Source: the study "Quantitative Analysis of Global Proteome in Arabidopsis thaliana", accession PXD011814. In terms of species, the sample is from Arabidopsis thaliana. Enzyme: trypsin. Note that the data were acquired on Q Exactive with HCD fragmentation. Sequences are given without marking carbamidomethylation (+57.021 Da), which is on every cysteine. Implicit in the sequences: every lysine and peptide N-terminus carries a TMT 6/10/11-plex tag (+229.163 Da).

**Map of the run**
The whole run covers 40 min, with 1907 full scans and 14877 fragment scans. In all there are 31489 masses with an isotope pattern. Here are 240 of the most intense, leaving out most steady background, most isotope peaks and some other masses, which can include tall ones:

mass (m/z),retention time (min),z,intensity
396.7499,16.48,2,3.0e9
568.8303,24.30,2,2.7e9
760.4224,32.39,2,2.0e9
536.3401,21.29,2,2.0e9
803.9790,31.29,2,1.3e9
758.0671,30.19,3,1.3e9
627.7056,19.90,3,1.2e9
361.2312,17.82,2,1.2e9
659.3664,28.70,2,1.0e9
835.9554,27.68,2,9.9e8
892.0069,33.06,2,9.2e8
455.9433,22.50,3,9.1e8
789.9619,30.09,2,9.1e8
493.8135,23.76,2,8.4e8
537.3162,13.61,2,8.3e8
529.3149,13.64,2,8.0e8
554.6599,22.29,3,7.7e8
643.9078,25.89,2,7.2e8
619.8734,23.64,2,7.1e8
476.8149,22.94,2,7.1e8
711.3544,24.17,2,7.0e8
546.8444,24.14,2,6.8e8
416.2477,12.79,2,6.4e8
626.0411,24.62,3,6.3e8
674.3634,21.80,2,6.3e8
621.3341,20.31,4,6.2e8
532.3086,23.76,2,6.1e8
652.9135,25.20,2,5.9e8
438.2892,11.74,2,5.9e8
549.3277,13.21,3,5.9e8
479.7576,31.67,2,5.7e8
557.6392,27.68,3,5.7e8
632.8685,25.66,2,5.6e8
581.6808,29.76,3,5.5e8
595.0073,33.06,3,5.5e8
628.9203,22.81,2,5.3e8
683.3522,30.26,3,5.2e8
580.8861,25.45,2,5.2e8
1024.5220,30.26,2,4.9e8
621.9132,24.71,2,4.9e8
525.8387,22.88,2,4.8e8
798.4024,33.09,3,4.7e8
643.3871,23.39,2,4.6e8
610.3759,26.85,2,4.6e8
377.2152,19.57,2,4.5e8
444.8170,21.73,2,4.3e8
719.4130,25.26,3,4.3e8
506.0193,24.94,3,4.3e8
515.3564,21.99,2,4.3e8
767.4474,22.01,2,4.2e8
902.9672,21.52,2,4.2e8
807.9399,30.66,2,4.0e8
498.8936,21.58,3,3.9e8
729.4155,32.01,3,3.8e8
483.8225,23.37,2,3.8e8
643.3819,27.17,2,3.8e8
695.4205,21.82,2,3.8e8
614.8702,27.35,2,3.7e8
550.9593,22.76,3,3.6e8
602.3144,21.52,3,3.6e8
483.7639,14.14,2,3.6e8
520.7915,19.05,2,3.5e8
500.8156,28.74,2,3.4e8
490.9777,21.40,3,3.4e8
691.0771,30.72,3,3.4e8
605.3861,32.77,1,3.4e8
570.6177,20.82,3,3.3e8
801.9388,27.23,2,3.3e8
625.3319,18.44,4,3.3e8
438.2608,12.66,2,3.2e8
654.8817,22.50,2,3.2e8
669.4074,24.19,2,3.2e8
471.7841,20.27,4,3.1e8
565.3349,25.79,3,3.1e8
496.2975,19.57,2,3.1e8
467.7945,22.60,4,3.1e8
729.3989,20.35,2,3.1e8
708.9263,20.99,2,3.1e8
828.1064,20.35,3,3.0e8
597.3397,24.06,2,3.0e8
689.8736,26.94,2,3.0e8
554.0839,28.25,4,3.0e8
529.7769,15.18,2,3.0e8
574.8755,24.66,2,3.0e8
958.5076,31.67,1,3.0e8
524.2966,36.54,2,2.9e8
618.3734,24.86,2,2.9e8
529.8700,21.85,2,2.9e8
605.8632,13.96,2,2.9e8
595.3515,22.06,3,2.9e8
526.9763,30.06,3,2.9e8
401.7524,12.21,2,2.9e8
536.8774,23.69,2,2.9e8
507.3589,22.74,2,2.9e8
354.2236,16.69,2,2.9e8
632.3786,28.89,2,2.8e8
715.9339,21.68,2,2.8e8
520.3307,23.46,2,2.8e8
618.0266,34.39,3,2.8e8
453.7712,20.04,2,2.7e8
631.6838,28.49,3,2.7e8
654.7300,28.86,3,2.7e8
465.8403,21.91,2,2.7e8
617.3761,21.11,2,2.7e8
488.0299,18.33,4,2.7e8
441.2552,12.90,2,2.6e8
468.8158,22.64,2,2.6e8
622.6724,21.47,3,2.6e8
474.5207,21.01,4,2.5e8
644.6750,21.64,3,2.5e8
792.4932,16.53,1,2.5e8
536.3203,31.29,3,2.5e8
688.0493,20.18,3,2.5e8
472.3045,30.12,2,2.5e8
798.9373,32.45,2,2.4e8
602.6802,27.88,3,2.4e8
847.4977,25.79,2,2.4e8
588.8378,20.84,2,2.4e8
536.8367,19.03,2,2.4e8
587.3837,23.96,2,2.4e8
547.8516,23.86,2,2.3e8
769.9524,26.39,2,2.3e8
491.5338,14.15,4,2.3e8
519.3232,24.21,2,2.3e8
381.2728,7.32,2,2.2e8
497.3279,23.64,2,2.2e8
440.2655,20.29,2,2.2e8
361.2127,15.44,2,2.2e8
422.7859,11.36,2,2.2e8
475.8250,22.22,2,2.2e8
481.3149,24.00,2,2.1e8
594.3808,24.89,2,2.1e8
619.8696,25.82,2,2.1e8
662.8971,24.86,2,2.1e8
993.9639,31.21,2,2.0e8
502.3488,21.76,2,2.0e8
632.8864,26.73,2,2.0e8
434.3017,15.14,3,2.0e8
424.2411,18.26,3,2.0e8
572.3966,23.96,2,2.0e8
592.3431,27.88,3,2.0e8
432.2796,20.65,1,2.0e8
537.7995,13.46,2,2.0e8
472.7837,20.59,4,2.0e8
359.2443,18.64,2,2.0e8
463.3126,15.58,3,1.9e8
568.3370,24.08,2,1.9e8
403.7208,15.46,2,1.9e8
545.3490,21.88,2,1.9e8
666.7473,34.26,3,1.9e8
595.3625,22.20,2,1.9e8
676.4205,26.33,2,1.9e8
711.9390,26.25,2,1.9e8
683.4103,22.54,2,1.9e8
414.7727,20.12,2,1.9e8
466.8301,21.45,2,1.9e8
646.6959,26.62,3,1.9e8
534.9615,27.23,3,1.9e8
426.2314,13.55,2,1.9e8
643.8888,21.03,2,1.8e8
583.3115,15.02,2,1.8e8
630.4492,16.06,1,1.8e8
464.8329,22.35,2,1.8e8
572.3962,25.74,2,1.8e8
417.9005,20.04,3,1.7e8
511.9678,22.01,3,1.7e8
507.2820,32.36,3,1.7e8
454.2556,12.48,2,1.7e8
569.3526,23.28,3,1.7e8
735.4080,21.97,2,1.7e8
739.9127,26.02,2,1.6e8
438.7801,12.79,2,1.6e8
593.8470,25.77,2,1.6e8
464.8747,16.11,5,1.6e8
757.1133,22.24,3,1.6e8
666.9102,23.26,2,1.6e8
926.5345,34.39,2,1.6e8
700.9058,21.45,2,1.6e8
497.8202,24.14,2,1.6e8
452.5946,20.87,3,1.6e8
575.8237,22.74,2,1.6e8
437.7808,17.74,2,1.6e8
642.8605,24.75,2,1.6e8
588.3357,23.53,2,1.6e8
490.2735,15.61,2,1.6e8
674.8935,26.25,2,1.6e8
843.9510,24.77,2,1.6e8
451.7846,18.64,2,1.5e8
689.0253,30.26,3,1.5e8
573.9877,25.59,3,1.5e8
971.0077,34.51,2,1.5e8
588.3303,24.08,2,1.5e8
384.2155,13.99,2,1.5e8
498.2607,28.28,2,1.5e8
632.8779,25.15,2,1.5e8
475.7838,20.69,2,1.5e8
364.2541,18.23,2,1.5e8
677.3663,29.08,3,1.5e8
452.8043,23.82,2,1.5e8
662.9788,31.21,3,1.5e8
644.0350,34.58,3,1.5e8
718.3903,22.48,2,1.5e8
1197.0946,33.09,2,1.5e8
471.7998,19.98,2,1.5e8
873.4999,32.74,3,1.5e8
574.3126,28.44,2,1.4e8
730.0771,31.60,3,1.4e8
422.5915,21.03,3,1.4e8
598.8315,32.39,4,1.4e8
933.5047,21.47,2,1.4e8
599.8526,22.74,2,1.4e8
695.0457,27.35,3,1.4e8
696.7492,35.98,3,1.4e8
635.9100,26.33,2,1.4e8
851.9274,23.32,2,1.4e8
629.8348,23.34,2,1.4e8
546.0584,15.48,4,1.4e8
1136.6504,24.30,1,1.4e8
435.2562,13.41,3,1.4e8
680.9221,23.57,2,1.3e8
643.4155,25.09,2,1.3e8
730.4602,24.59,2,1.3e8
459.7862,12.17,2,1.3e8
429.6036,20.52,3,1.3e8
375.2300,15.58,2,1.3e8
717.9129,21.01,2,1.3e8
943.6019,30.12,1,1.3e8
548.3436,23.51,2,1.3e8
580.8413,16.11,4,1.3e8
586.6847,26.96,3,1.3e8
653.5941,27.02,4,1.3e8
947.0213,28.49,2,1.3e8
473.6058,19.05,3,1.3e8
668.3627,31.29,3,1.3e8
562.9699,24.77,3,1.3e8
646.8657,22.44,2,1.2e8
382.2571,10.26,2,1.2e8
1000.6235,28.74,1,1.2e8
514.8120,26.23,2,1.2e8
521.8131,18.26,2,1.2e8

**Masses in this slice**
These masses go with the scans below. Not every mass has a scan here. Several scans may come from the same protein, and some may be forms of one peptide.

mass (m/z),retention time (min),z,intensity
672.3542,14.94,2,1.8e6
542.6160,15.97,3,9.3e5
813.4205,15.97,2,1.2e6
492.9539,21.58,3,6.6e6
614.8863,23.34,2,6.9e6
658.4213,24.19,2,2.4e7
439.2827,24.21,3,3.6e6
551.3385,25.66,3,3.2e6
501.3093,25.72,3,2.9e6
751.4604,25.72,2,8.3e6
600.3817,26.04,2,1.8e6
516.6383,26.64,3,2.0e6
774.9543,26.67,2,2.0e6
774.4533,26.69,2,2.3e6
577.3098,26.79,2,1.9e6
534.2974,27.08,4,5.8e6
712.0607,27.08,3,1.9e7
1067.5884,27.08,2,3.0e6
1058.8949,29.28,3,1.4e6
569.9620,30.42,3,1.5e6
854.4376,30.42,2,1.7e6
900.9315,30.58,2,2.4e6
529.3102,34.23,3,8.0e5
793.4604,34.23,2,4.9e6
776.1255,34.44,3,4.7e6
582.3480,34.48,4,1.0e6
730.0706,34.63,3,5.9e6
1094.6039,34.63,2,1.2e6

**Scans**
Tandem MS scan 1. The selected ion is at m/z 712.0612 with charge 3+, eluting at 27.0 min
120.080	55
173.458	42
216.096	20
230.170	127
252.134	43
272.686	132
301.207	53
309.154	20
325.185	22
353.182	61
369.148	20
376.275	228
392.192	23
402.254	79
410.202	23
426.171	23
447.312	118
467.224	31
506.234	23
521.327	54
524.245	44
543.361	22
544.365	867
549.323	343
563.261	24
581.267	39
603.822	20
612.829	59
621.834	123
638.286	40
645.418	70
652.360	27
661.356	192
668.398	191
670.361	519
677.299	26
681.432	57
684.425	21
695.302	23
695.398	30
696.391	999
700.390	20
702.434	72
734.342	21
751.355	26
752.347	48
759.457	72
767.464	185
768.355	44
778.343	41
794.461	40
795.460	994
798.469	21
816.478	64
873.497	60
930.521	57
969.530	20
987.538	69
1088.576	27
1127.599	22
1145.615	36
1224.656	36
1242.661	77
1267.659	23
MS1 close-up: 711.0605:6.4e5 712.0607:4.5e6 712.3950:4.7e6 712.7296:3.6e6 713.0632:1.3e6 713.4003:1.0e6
Rank 1: ATFFVPPGTGGGGGGTPAK
Confidence in the match: near certain, 99%
Alternative assignments: none
Annotated peaks:
immonium F	120.080
int GTG	216.096
tag ion	230.170
int PPG	252.134
y3(2+)	272.686
b1	301.207
int PPGT	353.182
y1	376.275
b2	402.254
int PPGTG	410.202
y2	447.312
int PPGTGG	467.224
a3	521.327
y3	544.365
b3	549.323
y13-H2O(2+)	612.829
y13(2+)	621.834
y4	645.418
y14-H2O(2+)	661.356
a4	668.398
y14(2+)	670.361
y5-H2O	684.425
b4	696.391
y5	702.434
y6	759.457
a5	767.464
b5	795.460
y7-H2O	798.469
y7	816.478
y8	873.497
y9	930.521
y10-H2O	969.530
y10	987.538
y12-H2O	1127.599
y12	1145.615
y13-H2O	1224.656
y13	1242.661

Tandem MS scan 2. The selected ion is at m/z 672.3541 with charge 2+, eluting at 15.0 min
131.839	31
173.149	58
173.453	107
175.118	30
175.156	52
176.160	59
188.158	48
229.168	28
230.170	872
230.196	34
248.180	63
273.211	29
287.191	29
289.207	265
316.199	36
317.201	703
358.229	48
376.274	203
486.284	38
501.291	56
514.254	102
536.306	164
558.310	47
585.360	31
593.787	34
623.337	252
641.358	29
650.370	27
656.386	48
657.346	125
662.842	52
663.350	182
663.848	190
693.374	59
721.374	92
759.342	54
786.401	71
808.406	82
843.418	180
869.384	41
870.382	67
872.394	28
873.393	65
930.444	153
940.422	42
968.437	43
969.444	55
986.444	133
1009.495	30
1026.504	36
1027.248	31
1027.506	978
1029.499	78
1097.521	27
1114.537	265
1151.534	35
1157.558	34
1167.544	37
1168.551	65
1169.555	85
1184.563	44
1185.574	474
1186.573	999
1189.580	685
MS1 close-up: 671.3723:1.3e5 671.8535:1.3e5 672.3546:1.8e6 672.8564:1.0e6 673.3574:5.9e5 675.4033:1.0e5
Rank 1: SPSGYSCK
Confidence in the match: near certain, 99%
Alternative assignments: none
Annotated peaks:
tag ion	230.170
a1	289.207
b1	317.201
y1	376.274
b3	501.291
y7(2+)	514.254
y2	536.306
b4	558.310
y3	623.337
precursor-H2O(2+)	663.350
precursor-NH3(2+)	663.848
a5	693.374
b5	721.374
y4	786.401
b6	808.406
y5	843.418
y6	930.444
b7	968.437
y7-H2O	1009.495
y7	1027.506

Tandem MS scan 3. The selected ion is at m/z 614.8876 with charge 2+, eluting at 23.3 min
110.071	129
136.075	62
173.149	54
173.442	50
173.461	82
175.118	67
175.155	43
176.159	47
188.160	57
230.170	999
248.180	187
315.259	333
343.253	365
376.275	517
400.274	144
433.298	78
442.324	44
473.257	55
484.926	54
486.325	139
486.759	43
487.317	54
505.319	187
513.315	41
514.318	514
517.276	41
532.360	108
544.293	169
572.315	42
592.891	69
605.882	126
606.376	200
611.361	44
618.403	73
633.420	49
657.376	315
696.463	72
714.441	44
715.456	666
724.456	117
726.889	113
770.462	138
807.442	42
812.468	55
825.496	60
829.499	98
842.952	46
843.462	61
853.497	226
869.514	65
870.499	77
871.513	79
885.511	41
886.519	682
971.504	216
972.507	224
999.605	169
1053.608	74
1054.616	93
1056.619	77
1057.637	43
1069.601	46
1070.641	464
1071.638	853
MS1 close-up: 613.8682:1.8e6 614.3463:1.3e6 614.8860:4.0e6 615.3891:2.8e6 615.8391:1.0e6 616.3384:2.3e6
Rank 1: IGNPLEK
Confidence in the match: near certain, 99%
Alternative assignments: none
Annotated peaks:
tag ion	230.170
a1	315.259
b1	343.253
y1	376.275
b2	400.274
a3	486.325
y2	505.319
b3	514.318
precursor-H2O(2+)	605.882
precursor-NH3(2+)	606.376
y3	618.403
a5	696.463
y4	715.456
b5	724.456
y5-NH3	812.468
y5	829.499
b6	853.497
y6	886.519

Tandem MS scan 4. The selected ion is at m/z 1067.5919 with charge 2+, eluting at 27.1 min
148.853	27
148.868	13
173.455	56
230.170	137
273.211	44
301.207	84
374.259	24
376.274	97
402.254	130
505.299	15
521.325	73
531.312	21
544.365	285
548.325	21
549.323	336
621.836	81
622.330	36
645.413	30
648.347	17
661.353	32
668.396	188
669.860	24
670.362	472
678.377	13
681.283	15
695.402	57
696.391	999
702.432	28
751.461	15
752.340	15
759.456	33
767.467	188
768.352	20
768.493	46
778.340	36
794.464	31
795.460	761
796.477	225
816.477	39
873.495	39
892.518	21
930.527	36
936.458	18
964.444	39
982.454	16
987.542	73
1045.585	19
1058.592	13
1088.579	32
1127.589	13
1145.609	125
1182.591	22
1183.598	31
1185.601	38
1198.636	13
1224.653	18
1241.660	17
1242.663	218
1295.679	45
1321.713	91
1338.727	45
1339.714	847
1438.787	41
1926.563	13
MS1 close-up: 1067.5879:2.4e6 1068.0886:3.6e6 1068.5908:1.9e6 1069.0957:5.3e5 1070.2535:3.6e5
The same neutral mass as scan 1, in a different charge state and at about the same time. Recurring here: that scan's y7, y8, y9, y10, y12, y13, y13(2+) and y14(2+).
Rank 1: ATFFVPPGTGGGGGGTPAK
Confidence in the match: near certain, 99%
Alternative assignments: none
Annotated peaks:
tag ion	230.170
a1	273.211
b1	301.207
a2	374.259
y1	376.274
b2	402.254
a3	521.325
b3-H2O	531.312
y3	544.365
b3	549.323
y13(2+)	621.836
y4	645.413
y14-H2O(2+)	661.353
a4	668.396
y14(2+)	670.362
b4-H2O	678.377
b4	696.391
y5	702.432
y6	759.456
a5	767.467
b5	795.460
y7	816.477
y8	873.495
b6	892.518
y9	930.527
y10	987.542
precursor-H2O(2+)	1058.592
y12	1145.609
y13-H2O	1224.653
y13	1242.663
y14-H2O	1321.713
y14	1339.714
y15	1438.787

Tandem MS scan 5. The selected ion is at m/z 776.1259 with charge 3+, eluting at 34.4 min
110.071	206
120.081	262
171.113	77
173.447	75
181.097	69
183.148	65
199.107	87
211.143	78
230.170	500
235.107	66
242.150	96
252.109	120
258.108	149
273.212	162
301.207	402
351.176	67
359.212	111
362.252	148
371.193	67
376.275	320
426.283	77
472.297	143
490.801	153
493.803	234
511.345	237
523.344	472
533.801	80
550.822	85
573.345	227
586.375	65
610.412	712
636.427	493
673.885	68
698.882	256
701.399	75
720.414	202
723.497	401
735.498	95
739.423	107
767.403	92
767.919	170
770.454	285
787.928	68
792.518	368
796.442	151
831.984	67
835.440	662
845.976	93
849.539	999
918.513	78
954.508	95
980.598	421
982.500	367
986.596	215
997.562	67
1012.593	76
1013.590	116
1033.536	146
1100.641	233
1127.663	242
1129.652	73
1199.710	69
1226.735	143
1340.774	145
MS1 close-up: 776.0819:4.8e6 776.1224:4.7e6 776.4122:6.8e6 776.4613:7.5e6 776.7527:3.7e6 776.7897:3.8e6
Rank 1: APIVLQEFVNHGGVIFK
Confidence in the match: near certain, 99%
Alternative assignments: none
Annotated peaks:
immonium H	110.071
immonium F	120.081
int PI-CO	183.148
int PI	211.143
tag ion	230.170
int LQ	242.150
int NH	252.109
int QE	258.108
a1	273.212
b1	301.207
int VNH	351.176
int LQE	371.193
y1	376.275
y7(2+)	493.803
b3	511.345
y2	523.344
y8(2+)	550.822
b4	610.412
y3	636.427
y10(2+)	673.885
b5	723.497
y4	735.498
b11(2+)	739.423
precursor-NH3(3+)	770.454
b13-NH3(2+)	787.928
y5	792.518
b13(2+)	796.442
b14(2+)	845.976
y6	849.539
b7	980.598
y7	986.596
y16(2+)	1013.590
y8	1100.641
b8	1127.663
y9	1199.710
b9	1226.735
b10	1340.774

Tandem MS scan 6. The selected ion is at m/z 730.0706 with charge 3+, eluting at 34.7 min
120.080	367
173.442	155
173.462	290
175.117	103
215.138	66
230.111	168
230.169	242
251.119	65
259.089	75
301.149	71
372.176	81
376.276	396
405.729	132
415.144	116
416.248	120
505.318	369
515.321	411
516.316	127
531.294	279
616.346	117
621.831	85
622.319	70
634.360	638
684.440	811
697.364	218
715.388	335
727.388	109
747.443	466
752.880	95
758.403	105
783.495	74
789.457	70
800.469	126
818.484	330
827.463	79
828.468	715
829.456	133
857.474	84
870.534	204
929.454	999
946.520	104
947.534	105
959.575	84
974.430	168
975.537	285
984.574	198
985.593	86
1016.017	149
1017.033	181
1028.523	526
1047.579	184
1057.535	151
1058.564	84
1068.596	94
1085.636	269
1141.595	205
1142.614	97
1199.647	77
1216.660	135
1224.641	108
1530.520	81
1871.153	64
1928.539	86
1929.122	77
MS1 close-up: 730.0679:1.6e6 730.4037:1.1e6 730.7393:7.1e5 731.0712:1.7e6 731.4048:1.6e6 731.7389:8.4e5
Rank 1: WVPDSDVITQALEEK
Confidence in the match: near certain, 99%
Alternative assignments: none
Annotated peaks:
tag ion	230.169
int TQA	301.149
int LEE	372.176
y1	376.276
int PDSD	415.144
b1	416.248
y2	505.318
b2	515.321
y3-H2O	616.346
y3	634.360
y4	747.443
y5-H2O	800.469
y5	818.484
b6	929.454
b7	1028.523
y7	1047.579
b9-H2O	1224.641

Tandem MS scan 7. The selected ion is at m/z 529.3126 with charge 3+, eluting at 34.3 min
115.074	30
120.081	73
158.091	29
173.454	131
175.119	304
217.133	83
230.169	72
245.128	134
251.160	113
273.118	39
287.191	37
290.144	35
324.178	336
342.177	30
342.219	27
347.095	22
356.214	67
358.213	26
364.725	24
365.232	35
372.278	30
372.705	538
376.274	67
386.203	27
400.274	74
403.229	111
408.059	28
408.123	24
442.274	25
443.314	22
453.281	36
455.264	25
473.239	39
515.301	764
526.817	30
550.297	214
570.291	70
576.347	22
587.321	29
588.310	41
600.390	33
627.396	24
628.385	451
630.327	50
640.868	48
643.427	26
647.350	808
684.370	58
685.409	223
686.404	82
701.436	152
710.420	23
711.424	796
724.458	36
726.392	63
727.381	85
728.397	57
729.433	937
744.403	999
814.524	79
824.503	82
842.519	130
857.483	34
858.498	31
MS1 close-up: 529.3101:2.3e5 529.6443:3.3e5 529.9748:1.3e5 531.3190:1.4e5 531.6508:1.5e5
Rank 1: GLDLTIPPFIDR
Confidence in the match: very likely, 90%
Alternative assignments: none
Annotated peaks:
immonium F	120.081
y1-NH3	158.091
y1	175.119
int PF-CO	217.133
tag ion	230.169
int PF	245.128
y2-NH3	273.118
b1	287.191
y2	290.144
y5(2+)	324.178
int PFI	358.213
a2	372.278
y6(2+)	372.705
y3-NH3	386.203
b2	400.274
y3	403.229
int IPPF	455.264
int PFID	473.239
b3	515.301
y4	550.297
int PPFID	570.291
a4	600.390
b4	628.385
y5-NH3	630.327
y5	647.350
a5	701.436
b5-H2O	711.424
y6-H2O	726.392
y6-NH3	727.381
b5	729.433
y6	744.403
a6	814.524
b6-H2O	824.503
b6	842.519
y7	857.483

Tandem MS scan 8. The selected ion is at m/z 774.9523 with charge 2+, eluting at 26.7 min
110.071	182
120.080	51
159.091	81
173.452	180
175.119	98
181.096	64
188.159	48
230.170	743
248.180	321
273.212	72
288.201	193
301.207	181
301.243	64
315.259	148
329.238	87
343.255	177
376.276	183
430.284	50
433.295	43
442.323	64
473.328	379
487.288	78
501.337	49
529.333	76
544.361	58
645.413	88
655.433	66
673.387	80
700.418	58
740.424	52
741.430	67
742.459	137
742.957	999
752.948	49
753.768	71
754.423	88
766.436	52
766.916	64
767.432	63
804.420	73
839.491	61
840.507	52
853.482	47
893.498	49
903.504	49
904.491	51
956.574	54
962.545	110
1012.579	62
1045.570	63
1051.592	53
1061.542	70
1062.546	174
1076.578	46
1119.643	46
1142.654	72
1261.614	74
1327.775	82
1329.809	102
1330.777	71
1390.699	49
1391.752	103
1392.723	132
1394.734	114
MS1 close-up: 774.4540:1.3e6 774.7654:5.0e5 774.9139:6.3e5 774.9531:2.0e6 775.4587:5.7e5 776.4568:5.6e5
Rank 1: IWM[Oxidation]QVTAPK picked at isotope +1
Confidence in the match: near certain, 98%
Alternative assignments: none
Annotated peaks:
immonium W	159.091
tag ion	230.170
a1	315.259
b1	343.255
y1	376.276
y2	473.328
a2	501.337
b2	529.333
y3	544.361
y4	645.413
b4-CH4SO	740.424
b4-CH4SO 13C	741.430
precursor-CH4SO(2+)	742.459
precursor-CH4SO(2+) 13C	742.957
b4	804.420
b5	903.504

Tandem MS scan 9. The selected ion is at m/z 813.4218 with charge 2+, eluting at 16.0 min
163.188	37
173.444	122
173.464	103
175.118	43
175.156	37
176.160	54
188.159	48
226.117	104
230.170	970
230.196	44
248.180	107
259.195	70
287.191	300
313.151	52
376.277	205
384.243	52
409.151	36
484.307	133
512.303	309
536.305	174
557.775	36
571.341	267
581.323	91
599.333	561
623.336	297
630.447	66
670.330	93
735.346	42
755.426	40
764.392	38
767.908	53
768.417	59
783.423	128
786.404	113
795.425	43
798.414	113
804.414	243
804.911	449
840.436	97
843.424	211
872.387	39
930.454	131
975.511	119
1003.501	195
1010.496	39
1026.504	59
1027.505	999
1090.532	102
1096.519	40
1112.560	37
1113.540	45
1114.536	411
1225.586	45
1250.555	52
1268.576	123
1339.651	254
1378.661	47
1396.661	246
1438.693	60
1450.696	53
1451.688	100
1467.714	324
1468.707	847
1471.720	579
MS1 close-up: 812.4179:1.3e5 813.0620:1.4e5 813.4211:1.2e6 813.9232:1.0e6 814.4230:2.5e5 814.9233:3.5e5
Against scan 2, the neutral mass is about 282.14 Da heavier. The peaks in common include that scan's y1, y2, y3, y4, y5, y6 and y7. Shifted by that mass: scan 2's b1 to 599.333 (b4 here), b3 to 783.423 (b6 here), b4 to 840.436 (b7 here), b5 to 1003.501 (b8 here), b6 to 1090.532 (b9 here).
Rank 1: GPQSPSGYSCK
Confidence in the match: near certain, 99%
Alternative assignments: none
Annotated peaks:
int PQ	226.117
tag ion	230.170
a1	259.195
b1	287.191
int PQS	313.151
y1	376.277
b2	384.243
a3	484.307
b3	512.303
y2	536.305
y8(2+)	557.775
a4	571.341
b4-H2O	581.323
b4	599.333
y3	623.336
y10(2+)	670.330
a6	755.426
b6	783.423
y4	786.404
precursor-H2O(2+)	804.414
precursor-NH3(2+)	804.911
b7	840.436
y5	843.424
y6	930.454
a8	975.511
b8	1003.501
y7	1027.505
b9	1090.532
y8-H2O	1096.519
y8	1114.536
y9-NH3	1225.586
b10	1250.555
y10	1339.651

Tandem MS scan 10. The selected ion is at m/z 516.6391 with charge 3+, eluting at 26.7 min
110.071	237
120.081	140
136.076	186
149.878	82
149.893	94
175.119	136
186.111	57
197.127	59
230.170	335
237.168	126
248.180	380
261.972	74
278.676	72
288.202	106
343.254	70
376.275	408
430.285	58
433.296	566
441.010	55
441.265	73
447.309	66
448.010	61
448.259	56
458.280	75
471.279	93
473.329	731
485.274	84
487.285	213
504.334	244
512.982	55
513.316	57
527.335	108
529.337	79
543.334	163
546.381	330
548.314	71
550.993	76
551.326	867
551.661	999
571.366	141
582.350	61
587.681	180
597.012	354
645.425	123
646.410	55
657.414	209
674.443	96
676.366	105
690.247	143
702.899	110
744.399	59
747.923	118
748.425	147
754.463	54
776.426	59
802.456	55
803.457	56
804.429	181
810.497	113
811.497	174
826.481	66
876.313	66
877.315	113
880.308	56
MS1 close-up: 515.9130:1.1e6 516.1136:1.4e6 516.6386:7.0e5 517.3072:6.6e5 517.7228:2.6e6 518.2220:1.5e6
Rank 1: IWM[Oxidation]QVTAPK
Confidence in the match: near certain, 99%
Alternative assignments: none
Annotated peaks:
tag ion	230.170
y2(2+)	237.168
b1	343.254
y1	376.275
y2	473.329
y3-NH3	527.335
b2	529.337
b3	676.366
b4	804.429

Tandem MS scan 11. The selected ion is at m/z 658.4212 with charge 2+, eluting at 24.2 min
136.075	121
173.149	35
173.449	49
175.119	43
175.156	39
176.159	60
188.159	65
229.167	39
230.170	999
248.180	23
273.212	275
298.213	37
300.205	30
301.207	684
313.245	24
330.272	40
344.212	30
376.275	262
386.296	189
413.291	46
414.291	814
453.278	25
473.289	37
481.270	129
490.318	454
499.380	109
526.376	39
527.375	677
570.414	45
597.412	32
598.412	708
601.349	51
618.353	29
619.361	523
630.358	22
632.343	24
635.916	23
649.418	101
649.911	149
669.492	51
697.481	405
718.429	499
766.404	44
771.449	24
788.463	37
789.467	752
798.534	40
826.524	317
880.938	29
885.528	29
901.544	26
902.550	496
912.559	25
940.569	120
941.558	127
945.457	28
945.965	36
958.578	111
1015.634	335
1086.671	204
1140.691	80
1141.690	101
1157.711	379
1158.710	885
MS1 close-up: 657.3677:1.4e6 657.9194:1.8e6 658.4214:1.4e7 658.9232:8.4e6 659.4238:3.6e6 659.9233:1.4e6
Rank 1: ALLAVENK
Confidence in the match: near certain, 99%
Alternative assignments: none
Annotated peaks:
tag ion	230.170
a1	273.212
int LLA	298.213
b1	301.207
y1	376.275
a2	386.296
b2	414.291
y2-NH3	473.289
y2	490.318
a3	499.380
b3	527.375
a4	570.414
b4	598.412
y3-H2O	601.349
y3	619.361
precursor-H2O(2+)	649.418
precursor-NH3(2+)	649.911
b5	697.481
y4	718.429
y5-H2O	771.449
y5	789.467
b6	826.524
y6-NH3	885.528
y6	902.550
b7	940.569
y7	1015.634

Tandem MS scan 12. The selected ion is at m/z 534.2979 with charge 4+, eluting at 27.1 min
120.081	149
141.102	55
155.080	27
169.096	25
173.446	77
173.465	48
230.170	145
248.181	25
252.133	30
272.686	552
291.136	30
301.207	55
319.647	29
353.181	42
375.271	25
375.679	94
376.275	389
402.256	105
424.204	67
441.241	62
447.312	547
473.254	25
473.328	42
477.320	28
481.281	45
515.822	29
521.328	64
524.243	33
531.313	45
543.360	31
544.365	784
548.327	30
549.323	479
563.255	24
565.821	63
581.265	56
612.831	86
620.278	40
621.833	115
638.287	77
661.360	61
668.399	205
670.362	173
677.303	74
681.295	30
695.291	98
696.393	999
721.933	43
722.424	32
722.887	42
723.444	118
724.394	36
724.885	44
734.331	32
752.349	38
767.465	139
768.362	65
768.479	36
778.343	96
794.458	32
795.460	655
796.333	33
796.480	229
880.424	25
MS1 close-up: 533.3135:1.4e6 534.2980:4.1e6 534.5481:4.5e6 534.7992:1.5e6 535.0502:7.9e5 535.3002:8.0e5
Same neutral mass as scan 1, at another charge and at about the same time. Shared peaks include that scan's b4, b5, y1, y2, y3, y3(2+), y13(2+) and y14(2+).
Rank 1: ATFFVPPGTGGGGGGTPAK
Confidence in the match: near certain, 99%
Alternative assignments: none
Annotated peaks:
immonium F	120.081
int PA-CO	141.102
int PG	155.080
int PA	169.096
tag ion	230.170
int PPG	252.133
y3(2+)	272.686
b1	301.207
int PPGT	353.181
y1	376.275
b2	402.256
y2	447.312
a3	521.328
b3-H2O	531.313
y3	544.365
b3	549.323
y13-H2O(2+)	612.831
y13(2+)	621.833
y14-H2O(2+)	661.360
a4	668.399
y14(2+)	670.362
b4	696.393
a5	767.465
b5	795.460

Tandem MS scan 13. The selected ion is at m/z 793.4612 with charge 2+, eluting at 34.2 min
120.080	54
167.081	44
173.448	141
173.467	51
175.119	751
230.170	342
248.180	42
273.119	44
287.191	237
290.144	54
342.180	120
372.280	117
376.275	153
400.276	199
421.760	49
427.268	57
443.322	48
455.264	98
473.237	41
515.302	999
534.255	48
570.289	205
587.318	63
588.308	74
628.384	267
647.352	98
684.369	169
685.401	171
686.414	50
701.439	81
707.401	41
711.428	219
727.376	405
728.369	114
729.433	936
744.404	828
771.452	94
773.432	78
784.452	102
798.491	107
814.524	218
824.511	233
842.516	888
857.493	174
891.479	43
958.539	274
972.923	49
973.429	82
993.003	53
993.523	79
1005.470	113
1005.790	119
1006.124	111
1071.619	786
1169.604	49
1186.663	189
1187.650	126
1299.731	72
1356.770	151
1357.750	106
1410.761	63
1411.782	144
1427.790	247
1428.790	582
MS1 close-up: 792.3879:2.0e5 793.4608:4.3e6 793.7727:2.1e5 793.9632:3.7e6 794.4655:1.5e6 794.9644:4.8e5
Same neutral mass as scan 7, at another charge and at about the same time. The peaks in common include scan 7's b4, b5, b6, y1, y2, y5, y6 and y7.
Rank 1: GLDLTIPPFIDR
Confidence in the match: near certain, 99%
Alternative assignments: none
Annotated peaks:
immonium F	120.080
y1	175.119
tag ion	230.170
y2-NH3	273.119
b1	287.191
y2	290.144
int PPF	342.180
a2	372.280
b2	400.276
int IPPF	455.264
int PFID	473.237
b3	515.302
int PPFID	570.289
b4	628.384
y5	647.352
a5	701.439
b5-H2O	711.428
y6-NH3	727.376
b5	729.433
y6	744.404
precursor-H2O(2+)	784.452
a6	814.524
b6-H2O	824.511
b6	842.516
y7	857.493
y8	958.539
y9	1071.619
y11	1299.731

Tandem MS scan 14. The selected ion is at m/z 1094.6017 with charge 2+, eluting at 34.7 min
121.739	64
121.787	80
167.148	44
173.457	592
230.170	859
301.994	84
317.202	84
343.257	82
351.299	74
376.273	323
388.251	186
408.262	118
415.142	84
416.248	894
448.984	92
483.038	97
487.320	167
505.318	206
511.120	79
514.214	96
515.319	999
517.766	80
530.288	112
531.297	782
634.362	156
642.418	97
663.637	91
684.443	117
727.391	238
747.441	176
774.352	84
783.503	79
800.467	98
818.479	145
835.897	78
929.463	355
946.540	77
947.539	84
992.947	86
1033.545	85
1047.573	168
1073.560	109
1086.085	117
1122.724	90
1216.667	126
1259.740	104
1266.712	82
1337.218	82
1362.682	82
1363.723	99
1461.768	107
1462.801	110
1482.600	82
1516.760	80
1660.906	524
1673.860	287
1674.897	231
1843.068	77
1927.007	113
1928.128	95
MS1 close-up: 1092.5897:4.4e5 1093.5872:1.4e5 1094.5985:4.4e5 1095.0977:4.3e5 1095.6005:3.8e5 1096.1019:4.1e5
Same neutral mass as scan 6, at another charge and at about the same time. Recurring here: that scan's b2, b6, y1, y2, y3, y4, y5 and y7.
Rank 1: WVPDSDVITQALEEK
Confidence in the match: near certain, 99%
Alternative assignments: none
Annotated peaks:
tag ion	230.170
y1	376.273
a1	388.251
int PDSD	415.142
b1	416.248
a2	487.320
y2	505.318
int PDSDV	514.214
b2	515.319
y3	634.362
b4	727.391
y4	747.441
y5-H2O	800.467
y5	818.479
b6	929.463
y6	946.540
y6 13C	947.539
y7	1047.573
precursor-NH3(2+)	1086.085
y9	1259.740
y13	1673.860

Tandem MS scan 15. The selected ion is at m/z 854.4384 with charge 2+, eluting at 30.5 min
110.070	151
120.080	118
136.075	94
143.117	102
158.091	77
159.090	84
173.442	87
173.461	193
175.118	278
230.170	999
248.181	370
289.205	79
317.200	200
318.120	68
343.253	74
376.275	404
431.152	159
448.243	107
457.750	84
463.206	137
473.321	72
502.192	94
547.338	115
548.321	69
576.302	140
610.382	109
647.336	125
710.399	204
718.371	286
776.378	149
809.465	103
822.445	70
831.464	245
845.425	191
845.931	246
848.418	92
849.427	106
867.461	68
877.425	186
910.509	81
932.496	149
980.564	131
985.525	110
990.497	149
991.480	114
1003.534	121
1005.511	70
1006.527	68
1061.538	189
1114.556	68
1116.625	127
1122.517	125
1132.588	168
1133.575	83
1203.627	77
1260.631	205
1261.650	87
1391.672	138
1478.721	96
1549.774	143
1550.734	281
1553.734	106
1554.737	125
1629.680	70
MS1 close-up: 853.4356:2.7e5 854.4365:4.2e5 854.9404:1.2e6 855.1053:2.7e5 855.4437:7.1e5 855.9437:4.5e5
Rank 1: SMQAAITAIEQCR
Confidence in the match: near certain, 99%
Alternative assignments: none
Annotated peaks:
y1-NH3	158.091
y1	175.118
tag ion	230.170
a1	289.205
b1	317.200
y2-NH3	318.120
b2	448.243
y3	463.206
b3	576.302
b4	647.336
b5	718.371
y6	776.378
b6	831.464
precursor-H2O(2+)	845.425
precursor-NH3(2+)	845.931
y7	877.425
b7	932.496
b8-H2O	985.525
y8	990.497
b8	1003.534
y9	1061.538
y10-H2O	1114.556
b9	1116.625
y10	1132.588
y11	1260.631
y12	1391.672

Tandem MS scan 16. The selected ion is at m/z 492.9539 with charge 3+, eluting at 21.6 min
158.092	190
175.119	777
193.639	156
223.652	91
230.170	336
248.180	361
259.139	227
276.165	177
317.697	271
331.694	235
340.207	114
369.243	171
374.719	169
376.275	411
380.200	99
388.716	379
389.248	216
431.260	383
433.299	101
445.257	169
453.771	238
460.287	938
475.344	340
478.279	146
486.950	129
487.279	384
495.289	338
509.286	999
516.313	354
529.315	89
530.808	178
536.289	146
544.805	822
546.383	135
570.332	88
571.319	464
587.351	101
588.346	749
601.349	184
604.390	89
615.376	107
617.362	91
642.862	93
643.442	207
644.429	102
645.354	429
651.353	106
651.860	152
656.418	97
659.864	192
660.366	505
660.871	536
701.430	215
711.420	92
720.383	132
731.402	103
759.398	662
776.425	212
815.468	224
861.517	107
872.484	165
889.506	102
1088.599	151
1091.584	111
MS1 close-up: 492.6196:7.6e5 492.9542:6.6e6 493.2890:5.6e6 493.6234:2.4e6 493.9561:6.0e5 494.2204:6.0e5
Rank 1: RFENLQALTR
Confidence in the match: near certain, 99%
Alternative assignments: none
Annotated peaks:
y1-NH3	158.092
y1	175.119
b1(2+)	193.639
tag ion	230.170
y2-NH3	259.139
y2	276.165
b3(2+)	331.694
b4-NH3(2+)	380.200
b4(2+)	388.716
y3	389.248
b5(2+)	445.257
y4	460.287
precursor-H2O(3+)	486.950
precursor-NH3(3+)	487.279
b6(2+)	509.286
b2-NH3	516.313
b7-NH3(2+)	536.289
b7(2+)	544.805
y5-H2O	570.332
y5-NH3	571.319
y5	588.346
b8(2+)	601.349
b9-H2O(2+)	642.862
b3-NH3	645.354
y6	701.430
b4-NH3	759.398
b4	776.425
y7	815.468
a5	861.517
b5-NH3	872.484
b5	889.506
b7	1088.599
y9	1091.584

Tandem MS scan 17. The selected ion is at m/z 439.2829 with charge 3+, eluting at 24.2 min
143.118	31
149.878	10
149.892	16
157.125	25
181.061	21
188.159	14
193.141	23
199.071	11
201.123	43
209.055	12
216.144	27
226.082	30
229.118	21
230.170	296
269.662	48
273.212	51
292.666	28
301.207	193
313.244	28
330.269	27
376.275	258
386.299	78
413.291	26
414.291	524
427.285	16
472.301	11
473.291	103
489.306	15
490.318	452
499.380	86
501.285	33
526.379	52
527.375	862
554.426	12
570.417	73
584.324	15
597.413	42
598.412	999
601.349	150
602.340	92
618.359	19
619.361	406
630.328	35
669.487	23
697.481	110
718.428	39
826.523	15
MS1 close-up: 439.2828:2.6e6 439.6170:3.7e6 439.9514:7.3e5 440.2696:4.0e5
Same neutral mass as scan 11, in a different charge state and at about the same time. Recurring here: that scan's b3, b4, b5, b6, y1, y2, y3 and y4.
Rank 1: ALLAVENK
Confidence in the match: near certain, 99%
Alternative assignments: none
Annotated peaks:
int VE-CO	201.123
int VE	229.118
tag ion	230.170
a1	273.212
b1	301.207
y1	376.275
a2	386.299
b2	414.291
y2-NH3	473.291
y2	490.318
a3	499.380
b3	527.375
a4	570.417
b4	598.412
y3-H2O	601.349
y3	619.361
a5	669.487
b5	697.481
y4	718.428
b6	826.523

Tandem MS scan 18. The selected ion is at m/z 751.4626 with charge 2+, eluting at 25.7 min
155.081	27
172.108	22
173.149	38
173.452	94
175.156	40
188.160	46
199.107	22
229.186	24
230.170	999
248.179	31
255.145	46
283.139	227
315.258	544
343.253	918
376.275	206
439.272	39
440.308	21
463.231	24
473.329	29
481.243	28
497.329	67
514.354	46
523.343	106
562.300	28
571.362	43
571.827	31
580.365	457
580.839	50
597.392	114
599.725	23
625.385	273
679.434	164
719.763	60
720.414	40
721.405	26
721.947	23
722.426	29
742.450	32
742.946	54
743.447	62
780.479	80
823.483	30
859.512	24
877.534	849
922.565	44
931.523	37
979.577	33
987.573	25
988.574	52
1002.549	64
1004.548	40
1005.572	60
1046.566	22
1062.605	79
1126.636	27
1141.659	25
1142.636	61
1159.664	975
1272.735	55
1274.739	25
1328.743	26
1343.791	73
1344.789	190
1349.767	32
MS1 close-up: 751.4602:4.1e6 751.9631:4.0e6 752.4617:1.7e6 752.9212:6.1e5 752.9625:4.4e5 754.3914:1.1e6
Rank 1: LPGQPTVGFK
Confidence in the match: near certain, 99%
Alternative assignments: none
Annotated peaks:
int PG	155.081
int PT	199.107
tag ion	230.170
int PGQ	283.139
a1	315.258
b1	343.253
y1	376.275
y6(2+)	439.272
b2	440.308
int PGQPT	481.243
b3	497.329
y2	523.343
y9-NH3(2+)	571.827
y3	580.365
a4	597.392
b4	625.385
y4	679.434
precursor-H2O(2+)	742.450
precursor-NH3(2+)	742.946
precursor-NH3(2+) 13C	743.447
y5	780.479
b6	823.483
y6-H2O	859.512
y6	877.534
b7	922.565
b8	979.577
y7-H2O	987.573
y7-NH3	988.574
y8	1062.605
b9	1126.636
y9-H2O	1141.659
y9-NH3	1142.636
y9	1159.664

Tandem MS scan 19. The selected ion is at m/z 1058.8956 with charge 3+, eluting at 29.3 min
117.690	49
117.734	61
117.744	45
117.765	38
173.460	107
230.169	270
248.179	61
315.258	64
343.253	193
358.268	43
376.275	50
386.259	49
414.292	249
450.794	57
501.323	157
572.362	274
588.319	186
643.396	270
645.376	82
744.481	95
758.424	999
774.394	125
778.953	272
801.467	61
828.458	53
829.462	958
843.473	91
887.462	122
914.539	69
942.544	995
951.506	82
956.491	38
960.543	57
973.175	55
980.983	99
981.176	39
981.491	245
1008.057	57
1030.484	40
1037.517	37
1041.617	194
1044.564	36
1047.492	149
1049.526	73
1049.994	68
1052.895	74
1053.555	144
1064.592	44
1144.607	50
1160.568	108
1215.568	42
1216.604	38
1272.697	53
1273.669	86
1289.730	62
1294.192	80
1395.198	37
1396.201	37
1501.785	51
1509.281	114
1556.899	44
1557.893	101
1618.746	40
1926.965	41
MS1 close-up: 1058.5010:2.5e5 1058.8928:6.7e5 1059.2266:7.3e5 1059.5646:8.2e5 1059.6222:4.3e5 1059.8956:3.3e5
Rank 1: GVSDGELCIISEEPVAPYERPALSK
Confidence in the match: near certain, 99%
Alternative assignments: none
Annotated peaks:
tag ion	230.169
a2	358.268
y1	376.275
b2	386.259
y6(2+)	450.794
b4	588.319
y9(2+)	645.376
y5	744.481
b6	774.394
y12(2+)	778.953
y13(2+)	843.473
b7	887.462
y15(2+)	951.506
y16(2+)	1008.057
b8	1047.492
precursor-H2O(3+)	1052.895
y17(2+)	1064.592
y18(2+)	1144.607
b9	1160.568
y9-NH3	1272.697
b10	1273.669
y9	1289.730
y21(2+)	1294.192
y23(2+)	1395.198
y12	1556.899

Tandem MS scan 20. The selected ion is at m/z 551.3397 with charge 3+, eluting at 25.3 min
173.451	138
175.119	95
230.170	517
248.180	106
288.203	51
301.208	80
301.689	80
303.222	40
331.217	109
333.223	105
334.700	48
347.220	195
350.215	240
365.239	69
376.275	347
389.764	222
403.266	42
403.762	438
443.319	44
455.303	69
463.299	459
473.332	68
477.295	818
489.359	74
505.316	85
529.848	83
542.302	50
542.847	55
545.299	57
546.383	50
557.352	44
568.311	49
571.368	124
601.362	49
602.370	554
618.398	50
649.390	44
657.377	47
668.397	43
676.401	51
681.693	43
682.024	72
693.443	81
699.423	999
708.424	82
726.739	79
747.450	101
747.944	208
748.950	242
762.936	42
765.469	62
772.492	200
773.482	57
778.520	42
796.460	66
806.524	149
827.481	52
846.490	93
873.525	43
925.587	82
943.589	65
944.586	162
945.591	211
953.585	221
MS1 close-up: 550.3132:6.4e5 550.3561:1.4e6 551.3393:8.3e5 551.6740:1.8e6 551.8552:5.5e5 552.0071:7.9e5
Rank 1: not identified

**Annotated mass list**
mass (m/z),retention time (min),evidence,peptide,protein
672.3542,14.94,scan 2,SPSGYSCK,GER3
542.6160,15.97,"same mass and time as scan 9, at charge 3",GPQSPSGYSCK,GER3
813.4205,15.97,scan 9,GPQSPSGYSCK,GER3
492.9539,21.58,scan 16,RFENLQALTR,Valyl-tRNA synthetase (A0A7G2F850)
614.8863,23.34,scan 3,IGNPLEK,ALDH7B4
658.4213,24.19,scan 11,ALLAVENK,Valyl-tRNA synthetase (A0A7G2F850)
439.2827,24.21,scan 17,ALLAVENK,Valyl-tRNA synthetase (A0A7G2F850)
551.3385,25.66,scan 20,unknown,-
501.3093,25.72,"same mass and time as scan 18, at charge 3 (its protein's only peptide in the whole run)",LPGQPTVGFK,SCPL42 (rests on one peptide)
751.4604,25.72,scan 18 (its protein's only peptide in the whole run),LPGQPTVGFK,SCPL42 (rests on one peptide)
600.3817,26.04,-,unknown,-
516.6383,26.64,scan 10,IWM[Oxidation]QVTAPK,ALDH7B4
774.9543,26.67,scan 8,IWM[Oxidation]QVTAPK picked at isotope +1,ALDH7B4
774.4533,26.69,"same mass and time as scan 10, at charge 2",IWM[Oxidation]QVTAPK,ALDH7B4
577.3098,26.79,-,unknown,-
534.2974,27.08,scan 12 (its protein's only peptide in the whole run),ATFFVPPGTGGGGGGTPAK,petC (rests on one peptide)
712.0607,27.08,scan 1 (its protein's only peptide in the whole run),ATFFVPPGTGGGGGGTPAK,petC (rests on one peptide)
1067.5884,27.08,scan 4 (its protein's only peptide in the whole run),ATFFVPPGTGGGGGGTPAK,petC (rests on one peptide)
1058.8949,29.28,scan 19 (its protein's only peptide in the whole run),GVSDGELCIISEEPVAPYERPALSK,MDAR4 (rests on one peptide)
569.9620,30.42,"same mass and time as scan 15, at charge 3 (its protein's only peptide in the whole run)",SMQAAITAIEQCR,DCI1 (rests on one peptide)
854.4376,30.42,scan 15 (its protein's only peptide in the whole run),SMQAAITAIEQCR,DCI1 (rests on one peptide)
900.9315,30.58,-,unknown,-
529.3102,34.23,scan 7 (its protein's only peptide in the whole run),GLDLTIPPFIDR,HST (rests on one peptide)
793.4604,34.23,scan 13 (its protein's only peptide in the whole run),GLDLTIPPFIDR,HST (rests on one peptide)
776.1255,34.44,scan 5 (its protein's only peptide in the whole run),APIVLQEFVNHGGVIFK,ITPK1 (rests on one peptide)
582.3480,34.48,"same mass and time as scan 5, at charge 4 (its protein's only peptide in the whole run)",APIVLQEFVNHGGVIFK,ITPK1 (rests on one peptide)
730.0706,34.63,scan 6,WVPDSDVITQALEEK,Valyl-tRNA synthetase (A0A7G2F850)
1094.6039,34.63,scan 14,WVPDSDVITQALEEK,Valyl-tRNA synthetase (A0A7G2F850)

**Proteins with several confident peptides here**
- Scans 2 and 9: 2 peptides of Germin-like protein subfamily 3 member 3 (GER3, P94072). These scans cover residues 32-42 of its 211 residues.
- Scans 3, 8 and 10: 2 peptides of Aldehyde dehydrogenase family 7 member B4 (ALDH7B4, Q9SYG7). These scans cover residues 71-79 and 329-335 of its 508 residues.
- Scans 6, 11, 14, 16 and 17: 3 peptides of Valyl-tRNA synthetase (AT9943_LOCUS19329, A0A7G2F850). These scans cover residues 630-644, 1223-1230 and 1597-1606 of its 2462 residues.